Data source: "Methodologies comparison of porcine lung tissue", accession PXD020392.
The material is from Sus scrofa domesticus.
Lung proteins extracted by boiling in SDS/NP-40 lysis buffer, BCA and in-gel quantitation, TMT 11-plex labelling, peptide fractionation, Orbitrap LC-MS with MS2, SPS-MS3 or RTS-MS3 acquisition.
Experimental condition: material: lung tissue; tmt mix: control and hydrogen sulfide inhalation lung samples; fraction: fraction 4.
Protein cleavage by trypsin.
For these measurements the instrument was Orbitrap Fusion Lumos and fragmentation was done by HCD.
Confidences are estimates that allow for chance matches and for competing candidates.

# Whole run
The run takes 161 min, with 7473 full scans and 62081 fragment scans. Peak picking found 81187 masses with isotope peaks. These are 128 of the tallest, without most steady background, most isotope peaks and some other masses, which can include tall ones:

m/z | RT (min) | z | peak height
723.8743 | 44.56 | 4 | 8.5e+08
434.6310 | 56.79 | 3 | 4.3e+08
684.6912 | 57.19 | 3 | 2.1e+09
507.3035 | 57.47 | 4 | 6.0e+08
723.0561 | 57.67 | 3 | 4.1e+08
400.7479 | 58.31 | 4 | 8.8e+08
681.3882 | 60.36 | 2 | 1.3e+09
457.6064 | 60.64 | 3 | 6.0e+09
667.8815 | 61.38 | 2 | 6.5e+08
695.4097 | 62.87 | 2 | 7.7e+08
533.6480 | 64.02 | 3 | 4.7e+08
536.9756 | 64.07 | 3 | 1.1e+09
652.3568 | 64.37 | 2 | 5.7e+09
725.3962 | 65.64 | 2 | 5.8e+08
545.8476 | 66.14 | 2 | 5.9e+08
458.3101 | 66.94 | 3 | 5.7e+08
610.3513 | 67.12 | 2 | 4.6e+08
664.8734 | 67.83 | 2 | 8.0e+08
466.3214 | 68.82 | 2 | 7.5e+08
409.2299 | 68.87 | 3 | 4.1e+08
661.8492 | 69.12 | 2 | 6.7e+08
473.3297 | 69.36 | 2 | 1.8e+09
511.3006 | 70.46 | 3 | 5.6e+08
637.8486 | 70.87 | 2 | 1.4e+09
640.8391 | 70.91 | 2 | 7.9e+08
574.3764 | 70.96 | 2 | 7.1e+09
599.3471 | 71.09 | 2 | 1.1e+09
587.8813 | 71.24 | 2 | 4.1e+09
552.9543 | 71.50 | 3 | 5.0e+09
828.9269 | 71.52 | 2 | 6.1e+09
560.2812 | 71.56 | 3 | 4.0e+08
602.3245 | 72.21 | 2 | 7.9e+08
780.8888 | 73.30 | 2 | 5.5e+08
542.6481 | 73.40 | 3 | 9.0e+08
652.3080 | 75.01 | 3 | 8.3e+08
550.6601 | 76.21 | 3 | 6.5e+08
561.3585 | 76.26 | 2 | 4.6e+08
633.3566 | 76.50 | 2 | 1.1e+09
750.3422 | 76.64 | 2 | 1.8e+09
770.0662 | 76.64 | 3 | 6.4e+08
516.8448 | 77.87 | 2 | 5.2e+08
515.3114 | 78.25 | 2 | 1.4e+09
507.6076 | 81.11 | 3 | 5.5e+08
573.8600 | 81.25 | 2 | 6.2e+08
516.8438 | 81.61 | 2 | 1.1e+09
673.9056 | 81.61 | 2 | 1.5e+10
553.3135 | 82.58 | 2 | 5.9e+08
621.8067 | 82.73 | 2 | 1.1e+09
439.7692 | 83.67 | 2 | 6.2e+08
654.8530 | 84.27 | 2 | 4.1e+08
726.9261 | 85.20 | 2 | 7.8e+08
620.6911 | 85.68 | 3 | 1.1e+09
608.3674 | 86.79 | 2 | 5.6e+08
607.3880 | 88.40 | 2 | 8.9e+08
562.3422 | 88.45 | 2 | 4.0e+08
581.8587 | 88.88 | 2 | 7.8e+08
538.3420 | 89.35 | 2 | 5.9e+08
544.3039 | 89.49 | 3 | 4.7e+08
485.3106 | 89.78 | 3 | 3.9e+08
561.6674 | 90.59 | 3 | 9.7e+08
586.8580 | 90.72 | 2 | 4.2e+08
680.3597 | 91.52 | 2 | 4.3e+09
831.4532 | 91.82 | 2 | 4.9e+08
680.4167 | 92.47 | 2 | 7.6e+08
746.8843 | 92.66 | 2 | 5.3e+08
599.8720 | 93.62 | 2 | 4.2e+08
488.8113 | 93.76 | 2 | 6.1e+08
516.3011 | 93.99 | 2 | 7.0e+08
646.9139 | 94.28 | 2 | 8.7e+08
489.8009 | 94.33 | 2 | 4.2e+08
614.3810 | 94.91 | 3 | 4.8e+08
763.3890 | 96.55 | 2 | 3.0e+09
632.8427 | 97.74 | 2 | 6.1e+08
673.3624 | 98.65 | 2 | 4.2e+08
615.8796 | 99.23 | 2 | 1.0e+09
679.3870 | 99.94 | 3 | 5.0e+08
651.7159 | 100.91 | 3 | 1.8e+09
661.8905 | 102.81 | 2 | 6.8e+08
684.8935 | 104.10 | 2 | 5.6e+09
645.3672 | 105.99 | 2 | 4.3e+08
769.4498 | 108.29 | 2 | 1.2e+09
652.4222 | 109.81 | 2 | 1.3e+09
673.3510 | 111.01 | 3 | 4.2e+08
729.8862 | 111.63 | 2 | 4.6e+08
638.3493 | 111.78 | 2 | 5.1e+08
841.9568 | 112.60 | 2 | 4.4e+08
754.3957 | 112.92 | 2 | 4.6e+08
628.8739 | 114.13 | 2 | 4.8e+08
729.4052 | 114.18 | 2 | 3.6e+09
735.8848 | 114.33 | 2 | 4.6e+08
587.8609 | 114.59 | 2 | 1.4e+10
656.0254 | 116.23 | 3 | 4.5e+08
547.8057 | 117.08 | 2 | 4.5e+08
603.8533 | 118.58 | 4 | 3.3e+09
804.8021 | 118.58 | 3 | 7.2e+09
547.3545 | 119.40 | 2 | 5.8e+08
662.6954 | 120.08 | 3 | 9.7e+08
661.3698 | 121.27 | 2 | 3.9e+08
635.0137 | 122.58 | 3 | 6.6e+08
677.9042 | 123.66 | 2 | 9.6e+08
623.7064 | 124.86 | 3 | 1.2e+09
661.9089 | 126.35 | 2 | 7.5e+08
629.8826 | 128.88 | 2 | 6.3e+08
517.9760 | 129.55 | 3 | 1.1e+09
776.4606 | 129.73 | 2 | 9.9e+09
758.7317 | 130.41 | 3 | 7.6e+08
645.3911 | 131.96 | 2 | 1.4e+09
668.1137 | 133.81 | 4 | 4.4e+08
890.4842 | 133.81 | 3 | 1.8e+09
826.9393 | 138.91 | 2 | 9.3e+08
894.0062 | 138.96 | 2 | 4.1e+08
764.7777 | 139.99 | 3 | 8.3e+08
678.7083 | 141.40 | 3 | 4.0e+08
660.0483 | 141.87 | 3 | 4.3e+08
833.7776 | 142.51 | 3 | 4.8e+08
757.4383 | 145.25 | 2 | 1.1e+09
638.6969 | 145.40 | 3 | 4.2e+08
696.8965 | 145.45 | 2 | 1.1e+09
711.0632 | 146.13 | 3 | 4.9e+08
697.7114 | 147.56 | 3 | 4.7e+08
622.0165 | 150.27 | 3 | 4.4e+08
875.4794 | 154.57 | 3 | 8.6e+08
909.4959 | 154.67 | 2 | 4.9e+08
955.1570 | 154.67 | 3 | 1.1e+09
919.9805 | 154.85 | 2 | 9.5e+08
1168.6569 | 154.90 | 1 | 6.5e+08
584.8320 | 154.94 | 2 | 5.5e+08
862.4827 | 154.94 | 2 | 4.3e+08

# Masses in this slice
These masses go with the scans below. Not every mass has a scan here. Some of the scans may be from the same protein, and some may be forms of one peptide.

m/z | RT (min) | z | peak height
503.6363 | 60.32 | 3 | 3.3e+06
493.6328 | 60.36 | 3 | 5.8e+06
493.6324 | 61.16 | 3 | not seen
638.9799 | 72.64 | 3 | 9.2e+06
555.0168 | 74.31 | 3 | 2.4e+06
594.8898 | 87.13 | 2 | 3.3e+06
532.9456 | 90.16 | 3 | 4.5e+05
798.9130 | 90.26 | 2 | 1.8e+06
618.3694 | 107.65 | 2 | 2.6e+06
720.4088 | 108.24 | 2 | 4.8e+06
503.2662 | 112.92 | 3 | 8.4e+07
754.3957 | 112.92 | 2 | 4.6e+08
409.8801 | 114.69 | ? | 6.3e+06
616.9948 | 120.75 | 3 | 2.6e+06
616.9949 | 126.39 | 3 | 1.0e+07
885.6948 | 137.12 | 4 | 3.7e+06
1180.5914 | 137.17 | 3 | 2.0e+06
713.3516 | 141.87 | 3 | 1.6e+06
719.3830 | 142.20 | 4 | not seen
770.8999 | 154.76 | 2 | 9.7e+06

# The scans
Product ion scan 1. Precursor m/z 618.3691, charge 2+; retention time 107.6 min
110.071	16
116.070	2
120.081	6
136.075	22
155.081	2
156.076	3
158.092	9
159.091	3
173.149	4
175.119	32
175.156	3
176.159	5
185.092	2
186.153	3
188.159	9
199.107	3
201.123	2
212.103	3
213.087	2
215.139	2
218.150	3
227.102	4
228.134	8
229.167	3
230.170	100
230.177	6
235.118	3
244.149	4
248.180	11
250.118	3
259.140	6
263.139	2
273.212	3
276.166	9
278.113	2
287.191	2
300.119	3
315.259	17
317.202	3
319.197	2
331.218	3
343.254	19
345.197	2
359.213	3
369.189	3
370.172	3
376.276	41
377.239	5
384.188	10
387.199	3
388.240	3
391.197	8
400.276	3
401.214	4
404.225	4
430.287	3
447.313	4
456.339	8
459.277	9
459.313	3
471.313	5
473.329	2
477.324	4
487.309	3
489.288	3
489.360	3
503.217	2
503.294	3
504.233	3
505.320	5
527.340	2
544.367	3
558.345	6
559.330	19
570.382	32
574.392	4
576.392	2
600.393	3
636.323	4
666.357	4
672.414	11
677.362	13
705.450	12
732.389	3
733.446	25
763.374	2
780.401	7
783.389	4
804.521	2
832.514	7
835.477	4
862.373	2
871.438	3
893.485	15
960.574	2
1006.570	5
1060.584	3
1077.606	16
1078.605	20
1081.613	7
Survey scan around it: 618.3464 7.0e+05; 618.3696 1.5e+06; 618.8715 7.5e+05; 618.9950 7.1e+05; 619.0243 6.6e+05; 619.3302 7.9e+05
Assignment: [TMT6plex]-ILNYVQTR
Confidence: 0.99
Source protein: DDHD domain containing 2 (DDHD2, A0A0B8RT09)
Explained peaks: 136.075 -> imm Y, 158.092 -> y1-NH3, 175.119 -> y1, 230.170 -> tag ion, 259.140 -> y2-NH3, 276.166 -> y2, 315.259 -> a1, 343.254 -> b1, 387.199 -> y3-NH3, 391.197 -> internal LNY, 404.225 -> y3, 456.339 -> b2, 503.294 -> y4, 570.382 -> b3, 666.357 -> y5, 705.450 -> a4, 733.446 -> b4, 763.374 -> y6-NH3, 780.401 -> y6, 804.521 -> a5, 832.514 -> b5, 893.485 -> y7, 960.574 -> b6

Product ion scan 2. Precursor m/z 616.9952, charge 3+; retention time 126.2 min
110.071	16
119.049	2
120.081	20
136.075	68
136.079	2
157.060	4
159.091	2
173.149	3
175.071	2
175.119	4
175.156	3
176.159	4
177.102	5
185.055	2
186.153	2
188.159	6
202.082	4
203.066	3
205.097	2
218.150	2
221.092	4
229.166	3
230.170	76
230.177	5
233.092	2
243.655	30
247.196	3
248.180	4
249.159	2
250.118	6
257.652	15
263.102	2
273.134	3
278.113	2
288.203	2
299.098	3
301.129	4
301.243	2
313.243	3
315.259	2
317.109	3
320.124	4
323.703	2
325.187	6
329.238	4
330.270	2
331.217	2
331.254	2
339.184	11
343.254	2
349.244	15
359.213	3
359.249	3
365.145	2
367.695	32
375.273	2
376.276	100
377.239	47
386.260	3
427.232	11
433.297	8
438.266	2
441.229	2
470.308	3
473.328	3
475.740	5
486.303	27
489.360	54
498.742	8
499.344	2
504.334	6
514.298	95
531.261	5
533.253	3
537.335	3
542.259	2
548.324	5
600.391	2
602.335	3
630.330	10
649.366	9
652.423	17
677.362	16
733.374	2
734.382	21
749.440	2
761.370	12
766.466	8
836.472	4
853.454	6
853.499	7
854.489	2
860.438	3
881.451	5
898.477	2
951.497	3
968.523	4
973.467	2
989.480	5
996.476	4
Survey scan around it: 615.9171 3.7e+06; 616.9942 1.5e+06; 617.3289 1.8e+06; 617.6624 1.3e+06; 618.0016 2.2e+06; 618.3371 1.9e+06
Assignment: [TMT6plex]-FHYGFN[Deamidated]SNYLK[TMT6plex]
Confidence: 0.99
Source protein: Epoxide hydrolase 1 (EPHX1, P79381)
Explained peaks: 110.071 -> imm H, 120.081 -> imm F, 136.075 -> imm Y, 175.071 -> internal N[Deamidated]S-CO, 177.102 -> internal GF-CO, 185.055 -> internal N[Deamidated]S-H2O, 202.082 -> internal SN, 203.066 -> internal N[Deamidated]S, 205.097 -> internal GF, 221.092 -> internal YG, 230.170 -> tag ion, 250.118 -> internal NY-CO, 257.652 -> b2(2+), 263.102 -> internal FN[Deamidated], 273.134 -> internal HY-CO, 278.113 -> internal NY, 299.098 -> internal N[Deamidated]SN-H2O, 301.129 -> internal HY, 317.109 -> internal N[Deamidated]SN, 320.124 -> internal GFN[Deamidated], 339.184 -> b3(2+), 349.244 -> a1, 359.249 -> y1-NH3, 365.145 -> internal SNY, 367.695 -> b4(2+), 376.276 -> y1, 377.239 -> b1, 441.229 -> b5(2+), 486.303 -> a2, 489.360 -> y2, 498.742 -> b6(2+), 514.298 -> b2, 533.253 -> b7-H2O(2+), 542.259 -> b7(2+), 649.366 -> a3, 652.423 -> y3, 677.362 -> b3, 734.382 -> b4, 749.440 -> y4-NH3, 766.466 -> y4, 836.472 -> y5-NH3, 853.454 -> a5, 853.499 -> y5, 881.451 -> b5, 951.497 -> y6-NH3, 968.523 -> y6, 996.476 -> b6

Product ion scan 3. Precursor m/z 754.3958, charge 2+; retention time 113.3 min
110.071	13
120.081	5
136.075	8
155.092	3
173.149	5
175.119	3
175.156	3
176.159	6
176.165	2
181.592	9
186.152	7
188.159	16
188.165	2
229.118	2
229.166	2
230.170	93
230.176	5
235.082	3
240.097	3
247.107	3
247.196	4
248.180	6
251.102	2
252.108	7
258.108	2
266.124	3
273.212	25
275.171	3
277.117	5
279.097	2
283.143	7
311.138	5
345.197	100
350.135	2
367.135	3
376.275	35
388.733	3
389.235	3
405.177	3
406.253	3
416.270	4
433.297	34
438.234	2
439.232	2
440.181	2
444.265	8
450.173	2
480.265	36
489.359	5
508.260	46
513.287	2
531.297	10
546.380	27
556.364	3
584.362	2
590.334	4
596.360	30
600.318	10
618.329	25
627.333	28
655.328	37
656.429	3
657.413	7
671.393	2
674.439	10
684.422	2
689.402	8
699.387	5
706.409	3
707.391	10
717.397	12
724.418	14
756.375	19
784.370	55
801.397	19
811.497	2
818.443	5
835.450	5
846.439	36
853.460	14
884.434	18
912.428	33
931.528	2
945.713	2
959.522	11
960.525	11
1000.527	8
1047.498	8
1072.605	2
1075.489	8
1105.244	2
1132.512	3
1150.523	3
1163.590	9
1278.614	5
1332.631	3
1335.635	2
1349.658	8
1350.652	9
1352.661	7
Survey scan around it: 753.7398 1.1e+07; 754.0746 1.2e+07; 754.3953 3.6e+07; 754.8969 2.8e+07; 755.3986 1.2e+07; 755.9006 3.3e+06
Assignment: [TMT6plex]-DYFEQYGK[TMT6plex]
Confidence: 0.99
Source protein: RRM domain-containing protein (A0A8D1KGP6)
Explained peaks: 120.081 -> imm F, 136.075 -> imm Y, 230.170 -> tag ion, 240.097 -> internal EQ-H2O, 258.108 -> internal EQ, 277.117 -> internal FE, 283.143 -> internal YF-CO, 311.138 -> internal YF, 345.197 -> b1, 376.275 -> y1, 405.177 -> internal FEQ, 416.270 -> y2-NH3, 433.297 -> y2, 440.181 -> internal YFE, 480.265 -> a2, 508.260 -> b2, 596.360 -> y3, 627.333 -> a3, 655.328 -> b3, 706.409 -> y4-H2O, 707.391 -> y4-NH3, 724.418 -> y4, 756.375 -> a4, 784.370 -> b4, 835.450 -> y5-H2O, 853.460 -> y5, 884.434 -> a5, 912.428 -> b5, 1000.527 -> y6, 1047.498 -> a6, 1075.489 -> b6, 1132.512 -> b7, 1163.590 -> y7

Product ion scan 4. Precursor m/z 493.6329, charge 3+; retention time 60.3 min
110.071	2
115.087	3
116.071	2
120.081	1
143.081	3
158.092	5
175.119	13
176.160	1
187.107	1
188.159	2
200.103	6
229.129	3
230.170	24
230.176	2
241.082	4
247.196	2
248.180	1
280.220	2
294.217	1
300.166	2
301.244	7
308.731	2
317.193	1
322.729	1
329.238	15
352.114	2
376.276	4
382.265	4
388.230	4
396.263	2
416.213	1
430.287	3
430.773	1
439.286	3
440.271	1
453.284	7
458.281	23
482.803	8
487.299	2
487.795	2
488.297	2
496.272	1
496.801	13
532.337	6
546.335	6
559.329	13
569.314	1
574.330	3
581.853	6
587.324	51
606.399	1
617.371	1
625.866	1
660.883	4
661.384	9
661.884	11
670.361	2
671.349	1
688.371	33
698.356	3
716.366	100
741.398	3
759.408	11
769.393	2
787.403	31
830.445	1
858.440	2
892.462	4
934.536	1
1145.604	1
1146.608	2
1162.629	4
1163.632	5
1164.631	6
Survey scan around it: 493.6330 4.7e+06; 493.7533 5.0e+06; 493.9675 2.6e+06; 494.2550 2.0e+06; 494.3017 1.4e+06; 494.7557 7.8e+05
Assignment: [TMT6plex]-K[TMT6plex]GFNSVAAAR
Confidence: 0.99
Source protein: Epoxide hydrolase 1 (EPHX1, P79381)
Explained peaks: 120.081 -> imm F, 158.092 -> y1-NH3, 175.119 -> y1, 229.129 -> y2-NH3, 230.170 -> tag ion, 294.217 -> b1(2+), 300.166 -> y3-NH3, 317.193 -> y3, 322.729 -> b2(2+), 388.230 -> y4, 396.263 -> b3(2+), 453.284 -> b4(2+), 487.299 -> y5, 487.795 -> b5-H2O(2+), 488.297 -> b5-H2O(2+) iso1, 496.801 -> b5(2+), 546.335 -> b6(2+), 574.330 -> y6, 581.853 -> b7(2+), 617.371 -> b8(2+), 670.361 -> y7-H2O, 671.349 -> y7-NH3, 688.371 -> y7, 892.462 -> y9

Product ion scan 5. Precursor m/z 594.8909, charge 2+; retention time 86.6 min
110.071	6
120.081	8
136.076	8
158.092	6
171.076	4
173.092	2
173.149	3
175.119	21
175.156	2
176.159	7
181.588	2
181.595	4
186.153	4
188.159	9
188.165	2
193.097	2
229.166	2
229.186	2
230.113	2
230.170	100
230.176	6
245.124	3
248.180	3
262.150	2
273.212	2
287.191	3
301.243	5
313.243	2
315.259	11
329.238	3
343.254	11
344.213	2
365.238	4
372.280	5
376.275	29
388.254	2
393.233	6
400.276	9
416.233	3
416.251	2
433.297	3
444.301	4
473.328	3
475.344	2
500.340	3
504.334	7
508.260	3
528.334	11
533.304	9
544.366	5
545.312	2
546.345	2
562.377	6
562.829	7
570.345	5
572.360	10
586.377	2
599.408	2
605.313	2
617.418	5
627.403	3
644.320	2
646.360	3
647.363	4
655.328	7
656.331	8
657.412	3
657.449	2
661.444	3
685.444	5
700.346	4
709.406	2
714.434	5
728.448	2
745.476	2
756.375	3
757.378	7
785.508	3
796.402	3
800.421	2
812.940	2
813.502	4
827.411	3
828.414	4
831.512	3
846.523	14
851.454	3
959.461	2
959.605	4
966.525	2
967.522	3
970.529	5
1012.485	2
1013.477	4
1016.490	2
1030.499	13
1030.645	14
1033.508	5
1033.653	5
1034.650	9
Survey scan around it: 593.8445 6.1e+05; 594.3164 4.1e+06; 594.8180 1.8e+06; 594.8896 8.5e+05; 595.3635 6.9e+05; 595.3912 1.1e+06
Assignment: [TMT6plex]-LGQVSVK[TMT6plex]
Confidence: 0.40
Could also be: [TMT6plex]-IGQVSVK[TMT6plex] (confidence 0.40)
These differ only by I and L, which have the same mass.
Source protein: DDHD domain containing 2 (DDHD2, A0A0B8RT09), if the peptide is right
Explained peaks under the best match: 230.170 -> tag ion, 315.259 -> a1, 343.254 -> b1, 372.280 -> a2, 376.275 -> y1, 400.276 -> b2, 475.344 -> y2, 500.340 -> a3, 528.334 -> b3, 544.366 -> y3-H2O, 562.377 -> y3, 586.377 -> p-NH3(2+), 599.408 -> a4, 627.403 -> b4, 661.444 -> y4, 714.434 -> b5, 785.508 -> a6, 813.502 -> b6, 846.523 -> y6

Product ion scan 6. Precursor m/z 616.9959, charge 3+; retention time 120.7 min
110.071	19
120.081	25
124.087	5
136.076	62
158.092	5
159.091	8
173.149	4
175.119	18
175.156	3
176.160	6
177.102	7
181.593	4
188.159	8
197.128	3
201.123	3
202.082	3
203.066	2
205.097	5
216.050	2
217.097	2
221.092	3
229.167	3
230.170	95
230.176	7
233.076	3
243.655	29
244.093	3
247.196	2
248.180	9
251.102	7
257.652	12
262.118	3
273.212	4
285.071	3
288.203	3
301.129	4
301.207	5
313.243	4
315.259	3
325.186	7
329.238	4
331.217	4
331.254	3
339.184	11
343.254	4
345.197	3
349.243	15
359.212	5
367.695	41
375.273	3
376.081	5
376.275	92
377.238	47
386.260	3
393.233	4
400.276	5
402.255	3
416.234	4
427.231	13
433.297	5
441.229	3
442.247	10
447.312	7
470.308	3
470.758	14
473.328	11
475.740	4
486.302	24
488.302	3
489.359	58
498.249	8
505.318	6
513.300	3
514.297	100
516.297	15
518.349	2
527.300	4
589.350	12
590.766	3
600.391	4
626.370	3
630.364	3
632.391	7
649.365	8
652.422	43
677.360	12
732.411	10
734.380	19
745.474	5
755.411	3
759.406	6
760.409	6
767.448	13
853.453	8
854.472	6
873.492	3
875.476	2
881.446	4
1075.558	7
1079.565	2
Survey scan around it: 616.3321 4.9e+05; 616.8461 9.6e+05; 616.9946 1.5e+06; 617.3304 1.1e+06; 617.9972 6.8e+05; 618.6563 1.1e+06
The same precursor as scan 2, but 5 min earlier. A modification may sit on another residue here, which would move the fragments between the two sites. Shared peaks include that scan's b3(2+), b4, b4(2+), b5, b5(2+), y1, y2 and y3.
Assignment: [TMT6plex]-FHYGFNSN[Deamidated]YLK[TMT6plex]
Confidence: 0.99
Source protein: Epoxide hydrolase 1 (EPHX1, P79381)
Explained peaks: 110.071 -> imm H, 120.081 -> imm F, 136.076 -> imm Y, 177.102 -> internal GF-CO, 202.082 -> internal NS, 203.066 -> internal SN[Deamidated], 205.097 -> internal GF, 221.092 -> internal YG, 230.170 -> tag ion, 257.652 -> b2(2+), 262.118 -> internal FN, 301.129 -> internal HY, 339.184 -> b3(2+), 349.243 -> a1, 367.695 -> b4(2+), 376.275 -> y1, 377.238 -> b1, 441.229 -> b5(2+), 486.302 -> a2, 489.359 -> y2, 498.249 -> b6(2+), 514.297 -> b2, 590.766 -> b8-NH3(2+), 649.365 -> a3, 652.422 -> y3, 677.360 -> b3, 734.380 -> b4, 767.448 -> y4, 853.453 -> a5, 881.446 -> b5

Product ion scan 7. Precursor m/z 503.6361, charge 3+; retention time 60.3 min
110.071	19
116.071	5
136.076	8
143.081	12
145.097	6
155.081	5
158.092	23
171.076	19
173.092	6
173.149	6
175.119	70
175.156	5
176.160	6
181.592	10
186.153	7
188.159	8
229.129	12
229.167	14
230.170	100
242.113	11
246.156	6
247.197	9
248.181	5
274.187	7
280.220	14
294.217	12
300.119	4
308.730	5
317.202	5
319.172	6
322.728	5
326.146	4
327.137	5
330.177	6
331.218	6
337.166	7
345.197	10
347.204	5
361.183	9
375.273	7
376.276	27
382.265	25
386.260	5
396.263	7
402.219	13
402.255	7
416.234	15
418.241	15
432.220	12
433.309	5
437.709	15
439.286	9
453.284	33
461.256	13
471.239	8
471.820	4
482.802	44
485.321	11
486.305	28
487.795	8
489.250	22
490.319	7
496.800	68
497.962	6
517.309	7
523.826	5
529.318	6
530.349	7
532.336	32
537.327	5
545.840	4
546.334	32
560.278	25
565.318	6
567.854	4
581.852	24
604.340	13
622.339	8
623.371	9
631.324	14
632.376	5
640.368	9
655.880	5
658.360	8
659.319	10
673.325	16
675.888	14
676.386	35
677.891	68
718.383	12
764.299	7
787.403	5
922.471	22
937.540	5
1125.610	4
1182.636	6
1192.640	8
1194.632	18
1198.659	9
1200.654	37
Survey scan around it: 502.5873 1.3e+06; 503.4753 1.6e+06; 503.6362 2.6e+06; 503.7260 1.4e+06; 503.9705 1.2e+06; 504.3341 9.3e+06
Assignment: [TMT6plex]-K[TMT6plex]GFNSVATAR
Confidence: 0.99
Source protein: a variant or close relative of Epoxide hydrolase 1 (EPHX1, P79381)
Explained peaks: 158.092 -> y1-NH3, 175.119 -> y1, 229.129 -> y2-NH3, 230.170 -> tag ion, 246.156 -> y2, 294.217 -> b1(2+), 322.728 -> b2(2+), 330.177 -> y3-NH3, 347.204 -> y3, 396.263 -> b3(2+), 418.241 -> y4, 453.284 -> b4(2+), 487.795 -> b5-H2O(2+), 496.800 -> b5(2+), 497.962 -> p-NH3(3+), 517.309 -> y5, 537.327 -> b6-H2O(2+), 546.334 -> b6(2+), 581.852 -> b7(2+), 604.340 -> y6, 623.371 -> b8-H2O(2+), 632.376 -> b8(2+), 718.383 -> y7, 922.471 -> y9

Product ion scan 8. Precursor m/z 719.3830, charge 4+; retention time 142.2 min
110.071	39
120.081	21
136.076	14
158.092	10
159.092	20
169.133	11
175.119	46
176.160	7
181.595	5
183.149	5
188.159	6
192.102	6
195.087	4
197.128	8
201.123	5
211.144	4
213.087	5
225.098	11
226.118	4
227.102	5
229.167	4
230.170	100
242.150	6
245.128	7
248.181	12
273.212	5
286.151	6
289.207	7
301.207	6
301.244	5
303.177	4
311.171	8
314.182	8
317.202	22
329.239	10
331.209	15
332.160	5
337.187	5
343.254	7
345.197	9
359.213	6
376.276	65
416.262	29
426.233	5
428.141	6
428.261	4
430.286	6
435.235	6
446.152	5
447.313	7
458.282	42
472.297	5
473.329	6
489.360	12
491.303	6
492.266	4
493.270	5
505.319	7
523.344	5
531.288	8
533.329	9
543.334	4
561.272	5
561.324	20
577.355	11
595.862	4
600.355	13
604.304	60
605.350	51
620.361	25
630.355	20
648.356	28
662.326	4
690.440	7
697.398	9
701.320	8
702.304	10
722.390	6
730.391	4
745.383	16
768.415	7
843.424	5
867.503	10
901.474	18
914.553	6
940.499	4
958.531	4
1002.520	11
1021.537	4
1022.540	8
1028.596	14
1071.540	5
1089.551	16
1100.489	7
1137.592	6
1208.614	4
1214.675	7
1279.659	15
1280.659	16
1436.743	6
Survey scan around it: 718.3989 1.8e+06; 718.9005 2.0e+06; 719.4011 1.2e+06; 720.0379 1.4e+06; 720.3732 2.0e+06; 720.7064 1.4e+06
Assignment: [TMT6plex]-VEFLPVNWHSPLHSTGVDVDLQR
Confidence: 0.99
Source protein: DDHD domain containing 2 (DDHD2, A0A0B8RT09)
Explained peaks: 110.071 -> imm H, 120.081 -> imm F, 158.092 -> y1-NH3, 159.092 -> imm W, 175.119 -> y1, 230.170 -> tag ion, 286.151 -> y2-NH3, 301.244 -> a1, 303.177 -> y2, 311.171 -> internal PVN, 329.239 -> b1, 416.262 -> y3, 430.286 -> a2, 435.235 -> internal HSPL, 458.282 -> b2, 531.288 -> y4, 577.355 -> a3, 605.350 -> b3, 630.355 -> y5, 745.383 -> y6, 768.415 -> b11(2+), 901.474 -> y8, 914.553 -> b6, 1002.520 -> y9, 1028.596 -> b7, 1071.540 -> y10-H2O, 1089.551 -> y10, 1214.675 -> b8, 1436.743 -> y13

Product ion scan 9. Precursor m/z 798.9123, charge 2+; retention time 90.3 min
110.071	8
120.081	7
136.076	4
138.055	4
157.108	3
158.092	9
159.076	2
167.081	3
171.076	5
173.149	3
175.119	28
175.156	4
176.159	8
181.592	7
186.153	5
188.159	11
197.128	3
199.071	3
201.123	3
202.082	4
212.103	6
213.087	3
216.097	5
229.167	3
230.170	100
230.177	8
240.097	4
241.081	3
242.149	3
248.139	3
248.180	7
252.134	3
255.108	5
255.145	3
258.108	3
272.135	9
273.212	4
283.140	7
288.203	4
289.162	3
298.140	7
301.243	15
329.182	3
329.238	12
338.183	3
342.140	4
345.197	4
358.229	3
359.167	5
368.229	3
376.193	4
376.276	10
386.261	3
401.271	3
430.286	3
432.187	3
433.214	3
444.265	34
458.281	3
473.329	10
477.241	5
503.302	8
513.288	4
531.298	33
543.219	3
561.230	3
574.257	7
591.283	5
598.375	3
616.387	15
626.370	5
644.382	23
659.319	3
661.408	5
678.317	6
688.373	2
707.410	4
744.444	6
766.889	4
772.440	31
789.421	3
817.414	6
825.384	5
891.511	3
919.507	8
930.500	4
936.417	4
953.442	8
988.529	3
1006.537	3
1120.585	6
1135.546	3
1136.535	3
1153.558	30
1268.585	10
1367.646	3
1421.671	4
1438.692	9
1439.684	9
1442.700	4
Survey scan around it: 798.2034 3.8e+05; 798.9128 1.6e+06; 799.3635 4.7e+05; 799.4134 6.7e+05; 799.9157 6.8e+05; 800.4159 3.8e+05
Assignment: [TMT6plex]-VDSIQFSNTSNR
Confidence: 0.99
Source protein: PH-interacting protein (PHIP, A0A4X1V0T8)
Explained peaks: 120.081 -> imm F, 157.108 -> y1-H2O, 158.092 -> y1-NH3, 175.119 -> y1, 201.123 -> internal SI, 202.082 -> internal SN, 216.097 -> internal NT, 230.170 -> tag ion, 242.149 -> internal IQ, 272.135 -> y2-NH3, 289.162 -> y2, 301.243 -> a1, 329.182 -> internal SIQ, 329.238 -> b1, 359.167 -> y3-NH3, 376.193 -> y3, 444.265 -> b2, 477.241 -> y4, 503.302 -> a3, 513.288 -> b3-H2O, 531.298 -> b3, 574.257 -> y5-NH3, 591.283 -> y5, 616.387 -> a4, 626.370 -> b4-H2O, 644.382 -> b4, 678.317 -> y6, 744.444 -> a5, 772.440 -> b5, 825.384 -> y7, 891.511 -> a6, 919.507 -> b6, 936.417 -> y8-NH3, 953.442 -> y8, 988.529 -> b7-H2O, 1006.537 -> b7, 1120.585 -> b8, 1135.546 -> y10-H2O, 1136.535 -> y10-NH3, 1153.558 -> y10, 1268.585 -> y11

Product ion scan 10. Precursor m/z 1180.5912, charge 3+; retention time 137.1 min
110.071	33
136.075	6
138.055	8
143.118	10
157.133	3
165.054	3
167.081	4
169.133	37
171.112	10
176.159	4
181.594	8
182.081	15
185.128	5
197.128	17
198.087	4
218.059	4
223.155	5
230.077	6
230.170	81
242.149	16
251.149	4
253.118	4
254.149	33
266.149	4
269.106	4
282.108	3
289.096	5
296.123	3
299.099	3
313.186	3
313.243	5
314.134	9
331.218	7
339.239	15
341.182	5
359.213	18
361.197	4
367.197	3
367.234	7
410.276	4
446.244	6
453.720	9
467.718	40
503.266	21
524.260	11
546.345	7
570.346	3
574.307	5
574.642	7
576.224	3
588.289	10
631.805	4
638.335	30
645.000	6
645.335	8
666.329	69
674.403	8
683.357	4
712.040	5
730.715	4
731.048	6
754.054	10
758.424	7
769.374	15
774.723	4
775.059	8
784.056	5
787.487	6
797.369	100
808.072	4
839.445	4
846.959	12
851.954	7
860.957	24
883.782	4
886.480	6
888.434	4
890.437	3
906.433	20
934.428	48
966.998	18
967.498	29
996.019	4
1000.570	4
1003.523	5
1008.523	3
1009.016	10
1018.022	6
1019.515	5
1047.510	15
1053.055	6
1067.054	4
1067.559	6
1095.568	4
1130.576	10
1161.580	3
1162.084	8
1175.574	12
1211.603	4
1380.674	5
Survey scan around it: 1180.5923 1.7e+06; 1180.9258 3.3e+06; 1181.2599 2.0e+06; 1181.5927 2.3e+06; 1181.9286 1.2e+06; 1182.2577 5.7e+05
Assignment: [TMT6plex]-ESGYMHIQSTK[TMT6plex]PDTVGC[Carbamidomethyl]ALNDSPVGLAAY
Confidence: 0.99
Source protein: Epoxide hydrolase 1 (EPHX1, P79381)
Explained peaks: 110.071 -> imm H, 136.075 -> imm Y, 143.118 -> internal GL-CO, 157.133 -> internal AL-CO, 169.133 -> internal PV-CO, 171.112 -> internal GL, 182.081 -> y1, 185.128 -> internal AL, 197.128 -> internal PV, 218.059 -> internal GC[Carbamidomethyl], 223.155 -> internal HI-CO, 230.077 -> internal ND, 230.170 -> tag ion, 242.149 -> internal IQ, 251.149 -> internal HI, 253.118 -> y2, 254.149 -> internal PVG, 269.106 -> internal MH, 289.096 -> internal GC[Carbamidomethyl]A, 296.123 -> internal PDT-H2O, 313.186 -> internal GLAA, 314.134 -> internal PDT, 331.218 -> a1, 341.182 -> internal SPVG, 359.213 -> b1, 367.234 -> internal PVGL, 446.244 -> b2, 467.718 -> b6(2+), 503.266 -> b3, 524.260 -> b7(2+), 546.345 -> internal STK[TMT6plex], 570.346 -> internal K[TMT6plex]PD, 588.289 -> b8(2+), 631.805 -> b9(2+), 638.335 -> a4, 666.329 -> b4, 674.403 -> internal QSTK[TMT6plex], 769.374 -> a5, 797.369 -> b5, 851.954 -> b11-H2O(2+), 860.957 -> b11(2+), 906.433 -> a6, 934.428 -> b6, 966.998 -> b13(2+), 967.498 -> b13(2+) iso1, 1008.523 -> b14-H2O(2+), 1009.016 -> b14-NH3(2+), 1019.515 -> a7, 1047.510 -> b7, 1067.054 -> b15(2+), 1067.559 -> b15(2+) iso1, 1095.568 -> b16(2+), 1130.576 -> y20-H2O(2+), 1175.574 -> b8

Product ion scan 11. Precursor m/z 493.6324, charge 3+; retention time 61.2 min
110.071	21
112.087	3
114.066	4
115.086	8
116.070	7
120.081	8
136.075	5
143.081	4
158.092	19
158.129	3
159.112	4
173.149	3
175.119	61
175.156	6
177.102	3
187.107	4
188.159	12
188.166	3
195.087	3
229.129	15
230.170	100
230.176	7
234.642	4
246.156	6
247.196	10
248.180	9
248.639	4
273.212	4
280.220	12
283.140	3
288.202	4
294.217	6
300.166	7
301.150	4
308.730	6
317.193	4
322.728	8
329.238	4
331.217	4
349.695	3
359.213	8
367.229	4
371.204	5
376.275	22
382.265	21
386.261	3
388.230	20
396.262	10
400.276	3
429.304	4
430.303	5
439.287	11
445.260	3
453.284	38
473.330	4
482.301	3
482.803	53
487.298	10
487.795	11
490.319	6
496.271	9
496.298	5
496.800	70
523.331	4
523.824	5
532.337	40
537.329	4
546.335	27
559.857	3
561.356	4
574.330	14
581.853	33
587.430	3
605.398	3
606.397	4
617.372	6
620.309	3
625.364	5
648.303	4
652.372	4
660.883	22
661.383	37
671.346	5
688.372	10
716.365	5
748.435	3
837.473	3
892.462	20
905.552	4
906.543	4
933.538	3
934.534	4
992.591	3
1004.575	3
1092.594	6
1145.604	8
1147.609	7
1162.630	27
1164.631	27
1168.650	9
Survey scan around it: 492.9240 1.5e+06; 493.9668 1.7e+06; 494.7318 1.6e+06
Same precursor as scan 4. Recurring here: that scan's b8(2+), y1, y3, y4, y5, y6, y7 and y9.
Assignment: [TMT6plex]-K[TMT6plex]GFNSVAAAR
Confidence: 0.99
Source protein: Epoxide hydrolase 1 (EPHX1, P79381)
Explained peaks: 112.087 -> imm R-NH3, 120.081 -> imm F, 158.092 -> y1-NH3, 175.119 -> y1, 229.129 -> y2-NH3, 230.170 -> tag ion, 246.156 -> y2, 283.140 -> internal NSV-H2O, 294.217 -> b1(2+), 300.166 -> y3-NH3, 301.150 -> internal NSV, 317.193 -> y3, 322.728 -> b2(2+), 371.204 -> y4-NH3, 388.230 -> y4, 396.262 -> b3(2+), 453.284 -> b4(2+), 487.298 -> y5, 487.795 -> b5-H2O(2+), 496.800 -> b5(2+), 537.329 -> b6-H2O(2+), 546.335 -> b6(2+), 574.330 -> y6, 581.853 -> b7(2+), 587.430 -> b1, 617.372 -> b8(2+), 671.346 -> y7-NH3, 688.372 -> y7, 892.462 -> y9, 905.552 -> b4, 992.591 -> b5

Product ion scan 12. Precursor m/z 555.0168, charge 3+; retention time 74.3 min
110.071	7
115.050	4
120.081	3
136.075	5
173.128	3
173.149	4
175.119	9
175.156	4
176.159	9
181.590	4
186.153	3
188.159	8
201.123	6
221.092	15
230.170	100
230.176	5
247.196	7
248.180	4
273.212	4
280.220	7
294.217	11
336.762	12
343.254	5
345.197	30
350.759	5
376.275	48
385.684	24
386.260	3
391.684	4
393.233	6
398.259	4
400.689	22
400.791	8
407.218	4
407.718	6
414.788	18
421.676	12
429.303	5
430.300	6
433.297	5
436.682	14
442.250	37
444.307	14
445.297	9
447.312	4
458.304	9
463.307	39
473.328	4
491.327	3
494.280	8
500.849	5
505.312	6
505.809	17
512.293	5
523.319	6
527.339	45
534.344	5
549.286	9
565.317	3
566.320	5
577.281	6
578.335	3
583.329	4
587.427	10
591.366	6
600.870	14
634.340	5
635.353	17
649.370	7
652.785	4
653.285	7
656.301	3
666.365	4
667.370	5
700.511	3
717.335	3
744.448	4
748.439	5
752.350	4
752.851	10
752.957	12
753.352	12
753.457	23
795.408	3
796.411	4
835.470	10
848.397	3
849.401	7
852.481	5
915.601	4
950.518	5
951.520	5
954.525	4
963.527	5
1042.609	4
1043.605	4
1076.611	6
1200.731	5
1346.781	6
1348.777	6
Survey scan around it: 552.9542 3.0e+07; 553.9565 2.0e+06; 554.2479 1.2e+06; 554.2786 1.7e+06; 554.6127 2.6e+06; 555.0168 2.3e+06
Assignment: [TMT6plex]-K[TMT6plex]IQSLGDSK[TMT6plex]
Confidence: 0.99
Source protein: Alanine--tRNA ligase (AARS, A0A4X1ST55)
Explained peaks: 230.170 -> tag ion, 294.217 -> b1(2+), 350.759 -> b2(2+), 376.275 -> y1, 414.788 -> b3(2+), 445.297 -> y2-H2O, 458.304 -> b4(2+), 463.307 -> y2, 578.335 -> y3, 587.427 -> b1, 600.870 -> b7(2+), 635.353 -> y4, 700.511 -> b2, 748.439 -> y5, 835.470 -> y6, 915.601 -> b4, 963.527 -> y7, 1076.611 -> y8, 1200.731 -> b7

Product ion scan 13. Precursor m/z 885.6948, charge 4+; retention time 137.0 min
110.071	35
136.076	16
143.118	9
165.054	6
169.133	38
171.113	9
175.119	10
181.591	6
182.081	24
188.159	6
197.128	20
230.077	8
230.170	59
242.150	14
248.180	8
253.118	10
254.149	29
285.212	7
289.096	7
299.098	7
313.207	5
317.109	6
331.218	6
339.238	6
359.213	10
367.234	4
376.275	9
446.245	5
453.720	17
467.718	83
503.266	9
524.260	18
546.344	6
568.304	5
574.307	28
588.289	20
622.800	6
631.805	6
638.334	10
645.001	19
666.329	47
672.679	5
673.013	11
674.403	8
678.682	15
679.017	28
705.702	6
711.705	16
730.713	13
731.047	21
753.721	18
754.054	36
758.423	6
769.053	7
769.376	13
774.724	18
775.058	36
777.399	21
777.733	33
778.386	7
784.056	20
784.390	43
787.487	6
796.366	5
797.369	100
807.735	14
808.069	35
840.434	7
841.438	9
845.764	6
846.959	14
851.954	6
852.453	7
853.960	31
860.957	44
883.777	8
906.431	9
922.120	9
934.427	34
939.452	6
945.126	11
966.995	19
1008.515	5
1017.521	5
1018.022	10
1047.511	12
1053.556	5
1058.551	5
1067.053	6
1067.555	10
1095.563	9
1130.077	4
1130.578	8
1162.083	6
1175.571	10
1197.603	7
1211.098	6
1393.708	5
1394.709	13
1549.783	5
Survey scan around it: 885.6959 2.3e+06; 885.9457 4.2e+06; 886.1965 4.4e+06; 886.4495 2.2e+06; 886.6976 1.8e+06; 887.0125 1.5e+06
The same neutral mass as scan 10, at another charge and at about the same time. Shared peaks include that scan's b8(2+), b9(2+), b11(2+), b13(2+), b15(2+), b16(2+), y1 and y2.
Assignment: [TMT6plex]-ESGYMHIQSTK[TMT6plex]PDTVGC[Carbamidomethyl]ALNDSPVGLAAY
Confidence: 0.99
Source protein: Epoxide hydrolase 1 (EPHX1, P79381)
Explained peaks: 110.071 -> imm H, 136.076 -> imm Y, 143.118 -> internal GL-CO, 169.133 -> internal PV-CO, 171.113 -> internal GL, 182.081 -> y1, 197.128 -> internal PV, 230.077 -> internal ND, 230.170 -> tag ion, 242.150 -> internal IQ, 253.118 -> y2, 254.149 -> internal PVG, 289.096 -> internal GC[Carbamidomethyl]A, 299.098 -> internal NDS-H2O, 317.109 -> internal NDS, 331.218 -> a1, 359.213 -> b1, 367.234 -> internal PVGL, 446.245 -> b2, 467.718 -> b6(2+), 503.266 -> b3, 524.260 -> b7(2+), 546.344 -> internal STK[TMT6plex], 574.307 -> b11(3+), 588.289 -> b8(2+), 622.800 -> b9-H2O(2+), 631.805 -> b9(2+), 638.334 -> a4, 645.001 -> b13(3+), 666.329 -> b4, 674.403 -> internal QSTK[TMT6plex], 678.682 -> b14(3+), 679.017 -> b14(3+) iso1, 711.705 -> b15(3+), 730.713 -> b16(3+), 731.047 -> b16(3+) iso1, 769.376 -> a5, 784.056 -> b17(3+), 784.390 -> b17(3+) iso1, 797.369 -> b5, 807.735 -> b18(3+), 808.069 -> b18(3+) iso1, 851.954 -> b11-H2O(2+), 852.453 -> b11-H2O(2+) iso1, 860.957 -> b11(2+), 906.431 -> a6, 934.427 -> b6, 966.995 -> b13(2+), 1008.515 -> b14-H2O(2+), 1017.521 -> b14(2+), 1018.022 -> b14(2+) iso1, 1047.511 -> b7, 1058.551 -> b15-NH3(2+), 1067.053 -> b15(2+), 1067.555 -> b15(2+) iso1, 1095.563 -> b16(2+), 1130.578 -> y20-H2O(2+), 1175.571 -> b8, 1211.098 -> b18(2+)

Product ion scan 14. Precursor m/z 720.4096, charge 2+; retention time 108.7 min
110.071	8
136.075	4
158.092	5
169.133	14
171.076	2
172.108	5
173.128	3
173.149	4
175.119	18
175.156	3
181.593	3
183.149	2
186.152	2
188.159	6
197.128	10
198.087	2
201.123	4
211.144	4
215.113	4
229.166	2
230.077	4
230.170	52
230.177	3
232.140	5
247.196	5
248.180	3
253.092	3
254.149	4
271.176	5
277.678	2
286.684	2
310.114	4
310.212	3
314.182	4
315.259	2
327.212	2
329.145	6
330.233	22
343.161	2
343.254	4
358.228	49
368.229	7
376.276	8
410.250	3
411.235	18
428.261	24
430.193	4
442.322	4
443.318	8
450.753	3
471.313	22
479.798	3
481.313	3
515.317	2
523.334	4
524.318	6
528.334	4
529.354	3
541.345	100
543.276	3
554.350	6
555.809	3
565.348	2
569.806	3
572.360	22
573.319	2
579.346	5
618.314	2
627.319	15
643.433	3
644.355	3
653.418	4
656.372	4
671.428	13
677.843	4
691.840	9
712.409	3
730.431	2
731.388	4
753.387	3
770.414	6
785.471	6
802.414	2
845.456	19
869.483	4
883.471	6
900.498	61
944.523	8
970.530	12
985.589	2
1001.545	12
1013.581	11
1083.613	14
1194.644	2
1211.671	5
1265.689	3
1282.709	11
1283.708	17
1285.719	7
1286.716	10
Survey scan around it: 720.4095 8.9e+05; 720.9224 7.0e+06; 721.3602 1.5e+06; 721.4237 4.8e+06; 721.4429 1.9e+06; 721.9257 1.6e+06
Assignment: no confident match

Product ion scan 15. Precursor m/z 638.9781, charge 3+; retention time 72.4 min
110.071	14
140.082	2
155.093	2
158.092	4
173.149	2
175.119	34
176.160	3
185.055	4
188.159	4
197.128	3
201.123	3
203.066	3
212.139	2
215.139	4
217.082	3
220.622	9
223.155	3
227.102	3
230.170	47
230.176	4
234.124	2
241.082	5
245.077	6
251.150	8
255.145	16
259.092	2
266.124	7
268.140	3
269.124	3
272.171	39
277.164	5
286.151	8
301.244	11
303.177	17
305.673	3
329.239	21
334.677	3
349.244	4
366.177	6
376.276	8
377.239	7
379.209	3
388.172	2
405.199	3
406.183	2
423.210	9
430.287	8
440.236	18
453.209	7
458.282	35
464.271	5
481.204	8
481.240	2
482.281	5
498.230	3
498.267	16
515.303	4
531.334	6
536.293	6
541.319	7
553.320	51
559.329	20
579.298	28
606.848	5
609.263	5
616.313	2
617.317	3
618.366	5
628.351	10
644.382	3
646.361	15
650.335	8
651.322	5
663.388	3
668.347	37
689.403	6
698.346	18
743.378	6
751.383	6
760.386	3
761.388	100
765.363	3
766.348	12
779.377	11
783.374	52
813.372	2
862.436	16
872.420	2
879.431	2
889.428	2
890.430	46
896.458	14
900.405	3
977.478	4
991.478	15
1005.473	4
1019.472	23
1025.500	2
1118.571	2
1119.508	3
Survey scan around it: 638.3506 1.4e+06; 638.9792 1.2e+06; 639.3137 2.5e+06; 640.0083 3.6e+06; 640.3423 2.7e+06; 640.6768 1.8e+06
Assignment: [TMT6plex]-VETSDEEIN[Deamidated]DLHQR
Confidence: 0.99
Source protein: Epoxide hydrolase 1 (EPHX1, P79381)
Explained peaks: 110.071 -> imm H, 158.092 -> y1-NH3, 175.119 -> y1, 185.055 -> internal SD-H2O, 203.066 -> internal SD, 217.082 -> internal DE-CO, 220.622 -> y3(2+), 223.155 -> internal LH-CO, 230.170 -> tag ion, 241.082 -> internal EE-H2O, 245.077 -> internal DE, 251.150 -> internal LH, 259.092 -> internal EE, 266.124 -> internal HQ, 277.164 -> y4(2+), 286.151 -> y2-NH3, 301.244 -> a1, 303.177 -> y2, 329.239 -> b1, 334.677 -> y5(2+), 366.177 -> internal DLH, 379.209 -> internal LHQ, 423.210 -> y3-NH3, 430.287 -> a2, 440.236 -> y3, 458.282 -> b2, 481.204 -> internal N[Deamidated]DLH, 531.334 -> a3, 536.293 -> y4-NH3, 541.319 -> b3-H2O, 553.320 -> y4, 559.329 -> b3, 618.366 -> a4, 628.351 -> b4-H2O, 646.361 -> b4, 650.335 -> y5-H2O, 651.322 -> y5-NH3, 668.347 -> y5, 743.378 -> b5-H2O, 761.388 -> b5, 765.363 -> y6-H2O, 766.348 -> y6-NH3, 783.374 -> y6, 862.436 -> a6, 872.420 -> b6-H2O, 879.431 -> y7-NH3, 890.430 -> b6, 896.458 -> y7, 991.478 -> a7, 1019.472 -> b7, 1025.500 -> y8

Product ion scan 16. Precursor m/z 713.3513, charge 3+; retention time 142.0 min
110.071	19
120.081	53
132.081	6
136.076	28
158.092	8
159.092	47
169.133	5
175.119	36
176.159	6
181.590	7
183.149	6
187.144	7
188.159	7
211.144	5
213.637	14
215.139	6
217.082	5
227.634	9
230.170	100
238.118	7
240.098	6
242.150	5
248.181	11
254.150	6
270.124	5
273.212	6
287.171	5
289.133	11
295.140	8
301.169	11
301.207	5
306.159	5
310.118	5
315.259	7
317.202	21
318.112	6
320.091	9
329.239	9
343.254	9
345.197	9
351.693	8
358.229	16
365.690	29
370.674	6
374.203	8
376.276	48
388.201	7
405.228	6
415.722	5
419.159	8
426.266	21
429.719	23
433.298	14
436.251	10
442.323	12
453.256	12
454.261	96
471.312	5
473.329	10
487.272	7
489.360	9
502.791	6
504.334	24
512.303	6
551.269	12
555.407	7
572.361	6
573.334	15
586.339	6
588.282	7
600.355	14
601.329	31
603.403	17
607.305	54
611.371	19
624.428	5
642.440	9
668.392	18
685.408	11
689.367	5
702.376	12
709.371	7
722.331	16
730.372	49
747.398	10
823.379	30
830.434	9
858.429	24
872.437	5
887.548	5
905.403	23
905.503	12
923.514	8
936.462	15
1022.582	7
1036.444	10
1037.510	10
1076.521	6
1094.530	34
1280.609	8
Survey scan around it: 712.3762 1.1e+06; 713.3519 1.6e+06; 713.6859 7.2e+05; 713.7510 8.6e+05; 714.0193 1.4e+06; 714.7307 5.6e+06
Assignment: [TMT6plex]-SHFEQWGTLTDCVVMR
Confidence: 0.99
Source protein: RRM domain-containing protein (A0A8D1KGP6)
Explained peaks: 110.071 -> imm H, 120.081 -> imm F, 158.092 -> y1-NH3, 159.092 -> imm W, 175.119 -> y1, 187.144 -> internal TL-CO, 215.139 -> internal TL, 217.082 -> internal TD, 227.634 -> b2(2+), 230.170 -> tag ion, 289.133 -> y2-NH3, 301.169 -> b3(2+), 306.159 -> y2, 317.202 -> b1, 318.112 -> internal DCV, 320.091 -> internal TDC, 365.690 -> b4(2+), 388.201 -> y3-NH3, 405.228 -> y3, 419.159 -> internal TDCV, 426.266 -> a2, 429.719 -> b5(2+), 436.251 -> b2-H2O, 454.261 -> b2, 487.272 -> y4-NH3, 551.269 -> b7(2+), 573.334 -> a3, 601.329 -> b3, 607.305 -> y5, 702.376 -> a4, 722.331 -> y6, 730.372 -> b4, 823.379 -> y7, 830.434 -> a5, 858.429 -> b5, 936.462 -> y8, 1037.510 -> y9, 1076.521 -> y10-H2O, 1094.530 -> y10, 1280.609 -> y11

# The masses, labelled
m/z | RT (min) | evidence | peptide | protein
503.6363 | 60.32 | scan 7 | [TMT6plex]-K[TMT6plex]GFNSVATAR | a variant or close relative of EPHX1
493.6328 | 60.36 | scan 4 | [TMT6plex]-K[TMT6plex]GFNSVAAAR | EPHX1
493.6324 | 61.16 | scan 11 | [TMT6plex]-K[TMT6plex]GFNSVAAAR | EPHX1
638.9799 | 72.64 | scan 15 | [TMT6plex]-VETSDEEIN[Deamidated]DLHQR | EPHX1
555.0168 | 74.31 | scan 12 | [TMT6plex]-K[TMT6plex]IQSLGDSK[TMT6plex] | AARS
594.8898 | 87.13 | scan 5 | [TMT6plex]-LGQVSVK[TMT6plex] (only a guess) | DDHD2, if the peptide is right
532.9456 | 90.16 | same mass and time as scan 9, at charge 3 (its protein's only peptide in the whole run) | [TMT6plex]-VDSIQFSNTSNR | PHIP (rests on one peptide)
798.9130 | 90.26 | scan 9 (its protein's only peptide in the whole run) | [TMT6plex]-VDSIQFSNTSNR | PHIP (rests on one peptide)
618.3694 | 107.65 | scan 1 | [TMT6plex]-ILNYVQTR | DDHD2
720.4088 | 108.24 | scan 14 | unknown | -
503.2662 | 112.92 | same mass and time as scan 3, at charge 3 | [TMT6plex]-DYFEQYGK[TMT6plex] | RRM domain-containing protein (A0A8D1KGP6)
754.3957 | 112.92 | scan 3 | [TMT6plex]-DYFEQYGK[TMT6plex] | RRM domain-containing protein (A0A8D1KGP6)
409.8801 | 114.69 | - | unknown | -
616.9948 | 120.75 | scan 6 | [TMT6plex]-FHYGFNSN[Deamidated]YLK[TMT6plex] | EPHX1
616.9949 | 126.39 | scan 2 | [TMT6plex]-FHYGFN[Deamidated]SNYLK[TMT6plex] | EPHX1
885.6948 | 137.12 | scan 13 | [TMT6plex]-ESGYMHIQSTK[TMT6plex]PDTVGC[Carbamidomethyl]ALNDSPVGLAAY | EPHX1
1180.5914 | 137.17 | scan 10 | [TMT6plex]-ESGYMHIQSTK[TMT6plex]PDTVGC[Carbamidomethyl]ALNDSPVGLAAY | EPHX1
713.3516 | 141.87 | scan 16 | [TMT6plex]-SHFEQWGTLTDCVVMR | RRM domain-containing protein (A0A8D1KGP6)
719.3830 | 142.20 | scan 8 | [TMT6plex]-VEFLPVNWHSPLHSTGVDVDLQR | DDHD2
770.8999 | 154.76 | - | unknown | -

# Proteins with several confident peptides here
- Scans 1 and 8: 2 peptides of DDHD domain containing 2 (DDHD2, A0A0B8RT09). These scans cover residues 265-287 and 437-444 of its 715 residues. Scan 5 may belong here too.
- Scans 2, 4, 6, 7, 10, 11, 13 and 15: 5 peptides of Epoxide hydrolase 1 (EPHX1, P79381) or of its close relatives.
- Scans 3 and 16: 2 peptides of RRM domain-containing protein (A0A8D1KGP6). These scans cover residues 32-47 and 122-129 of its 374 residues.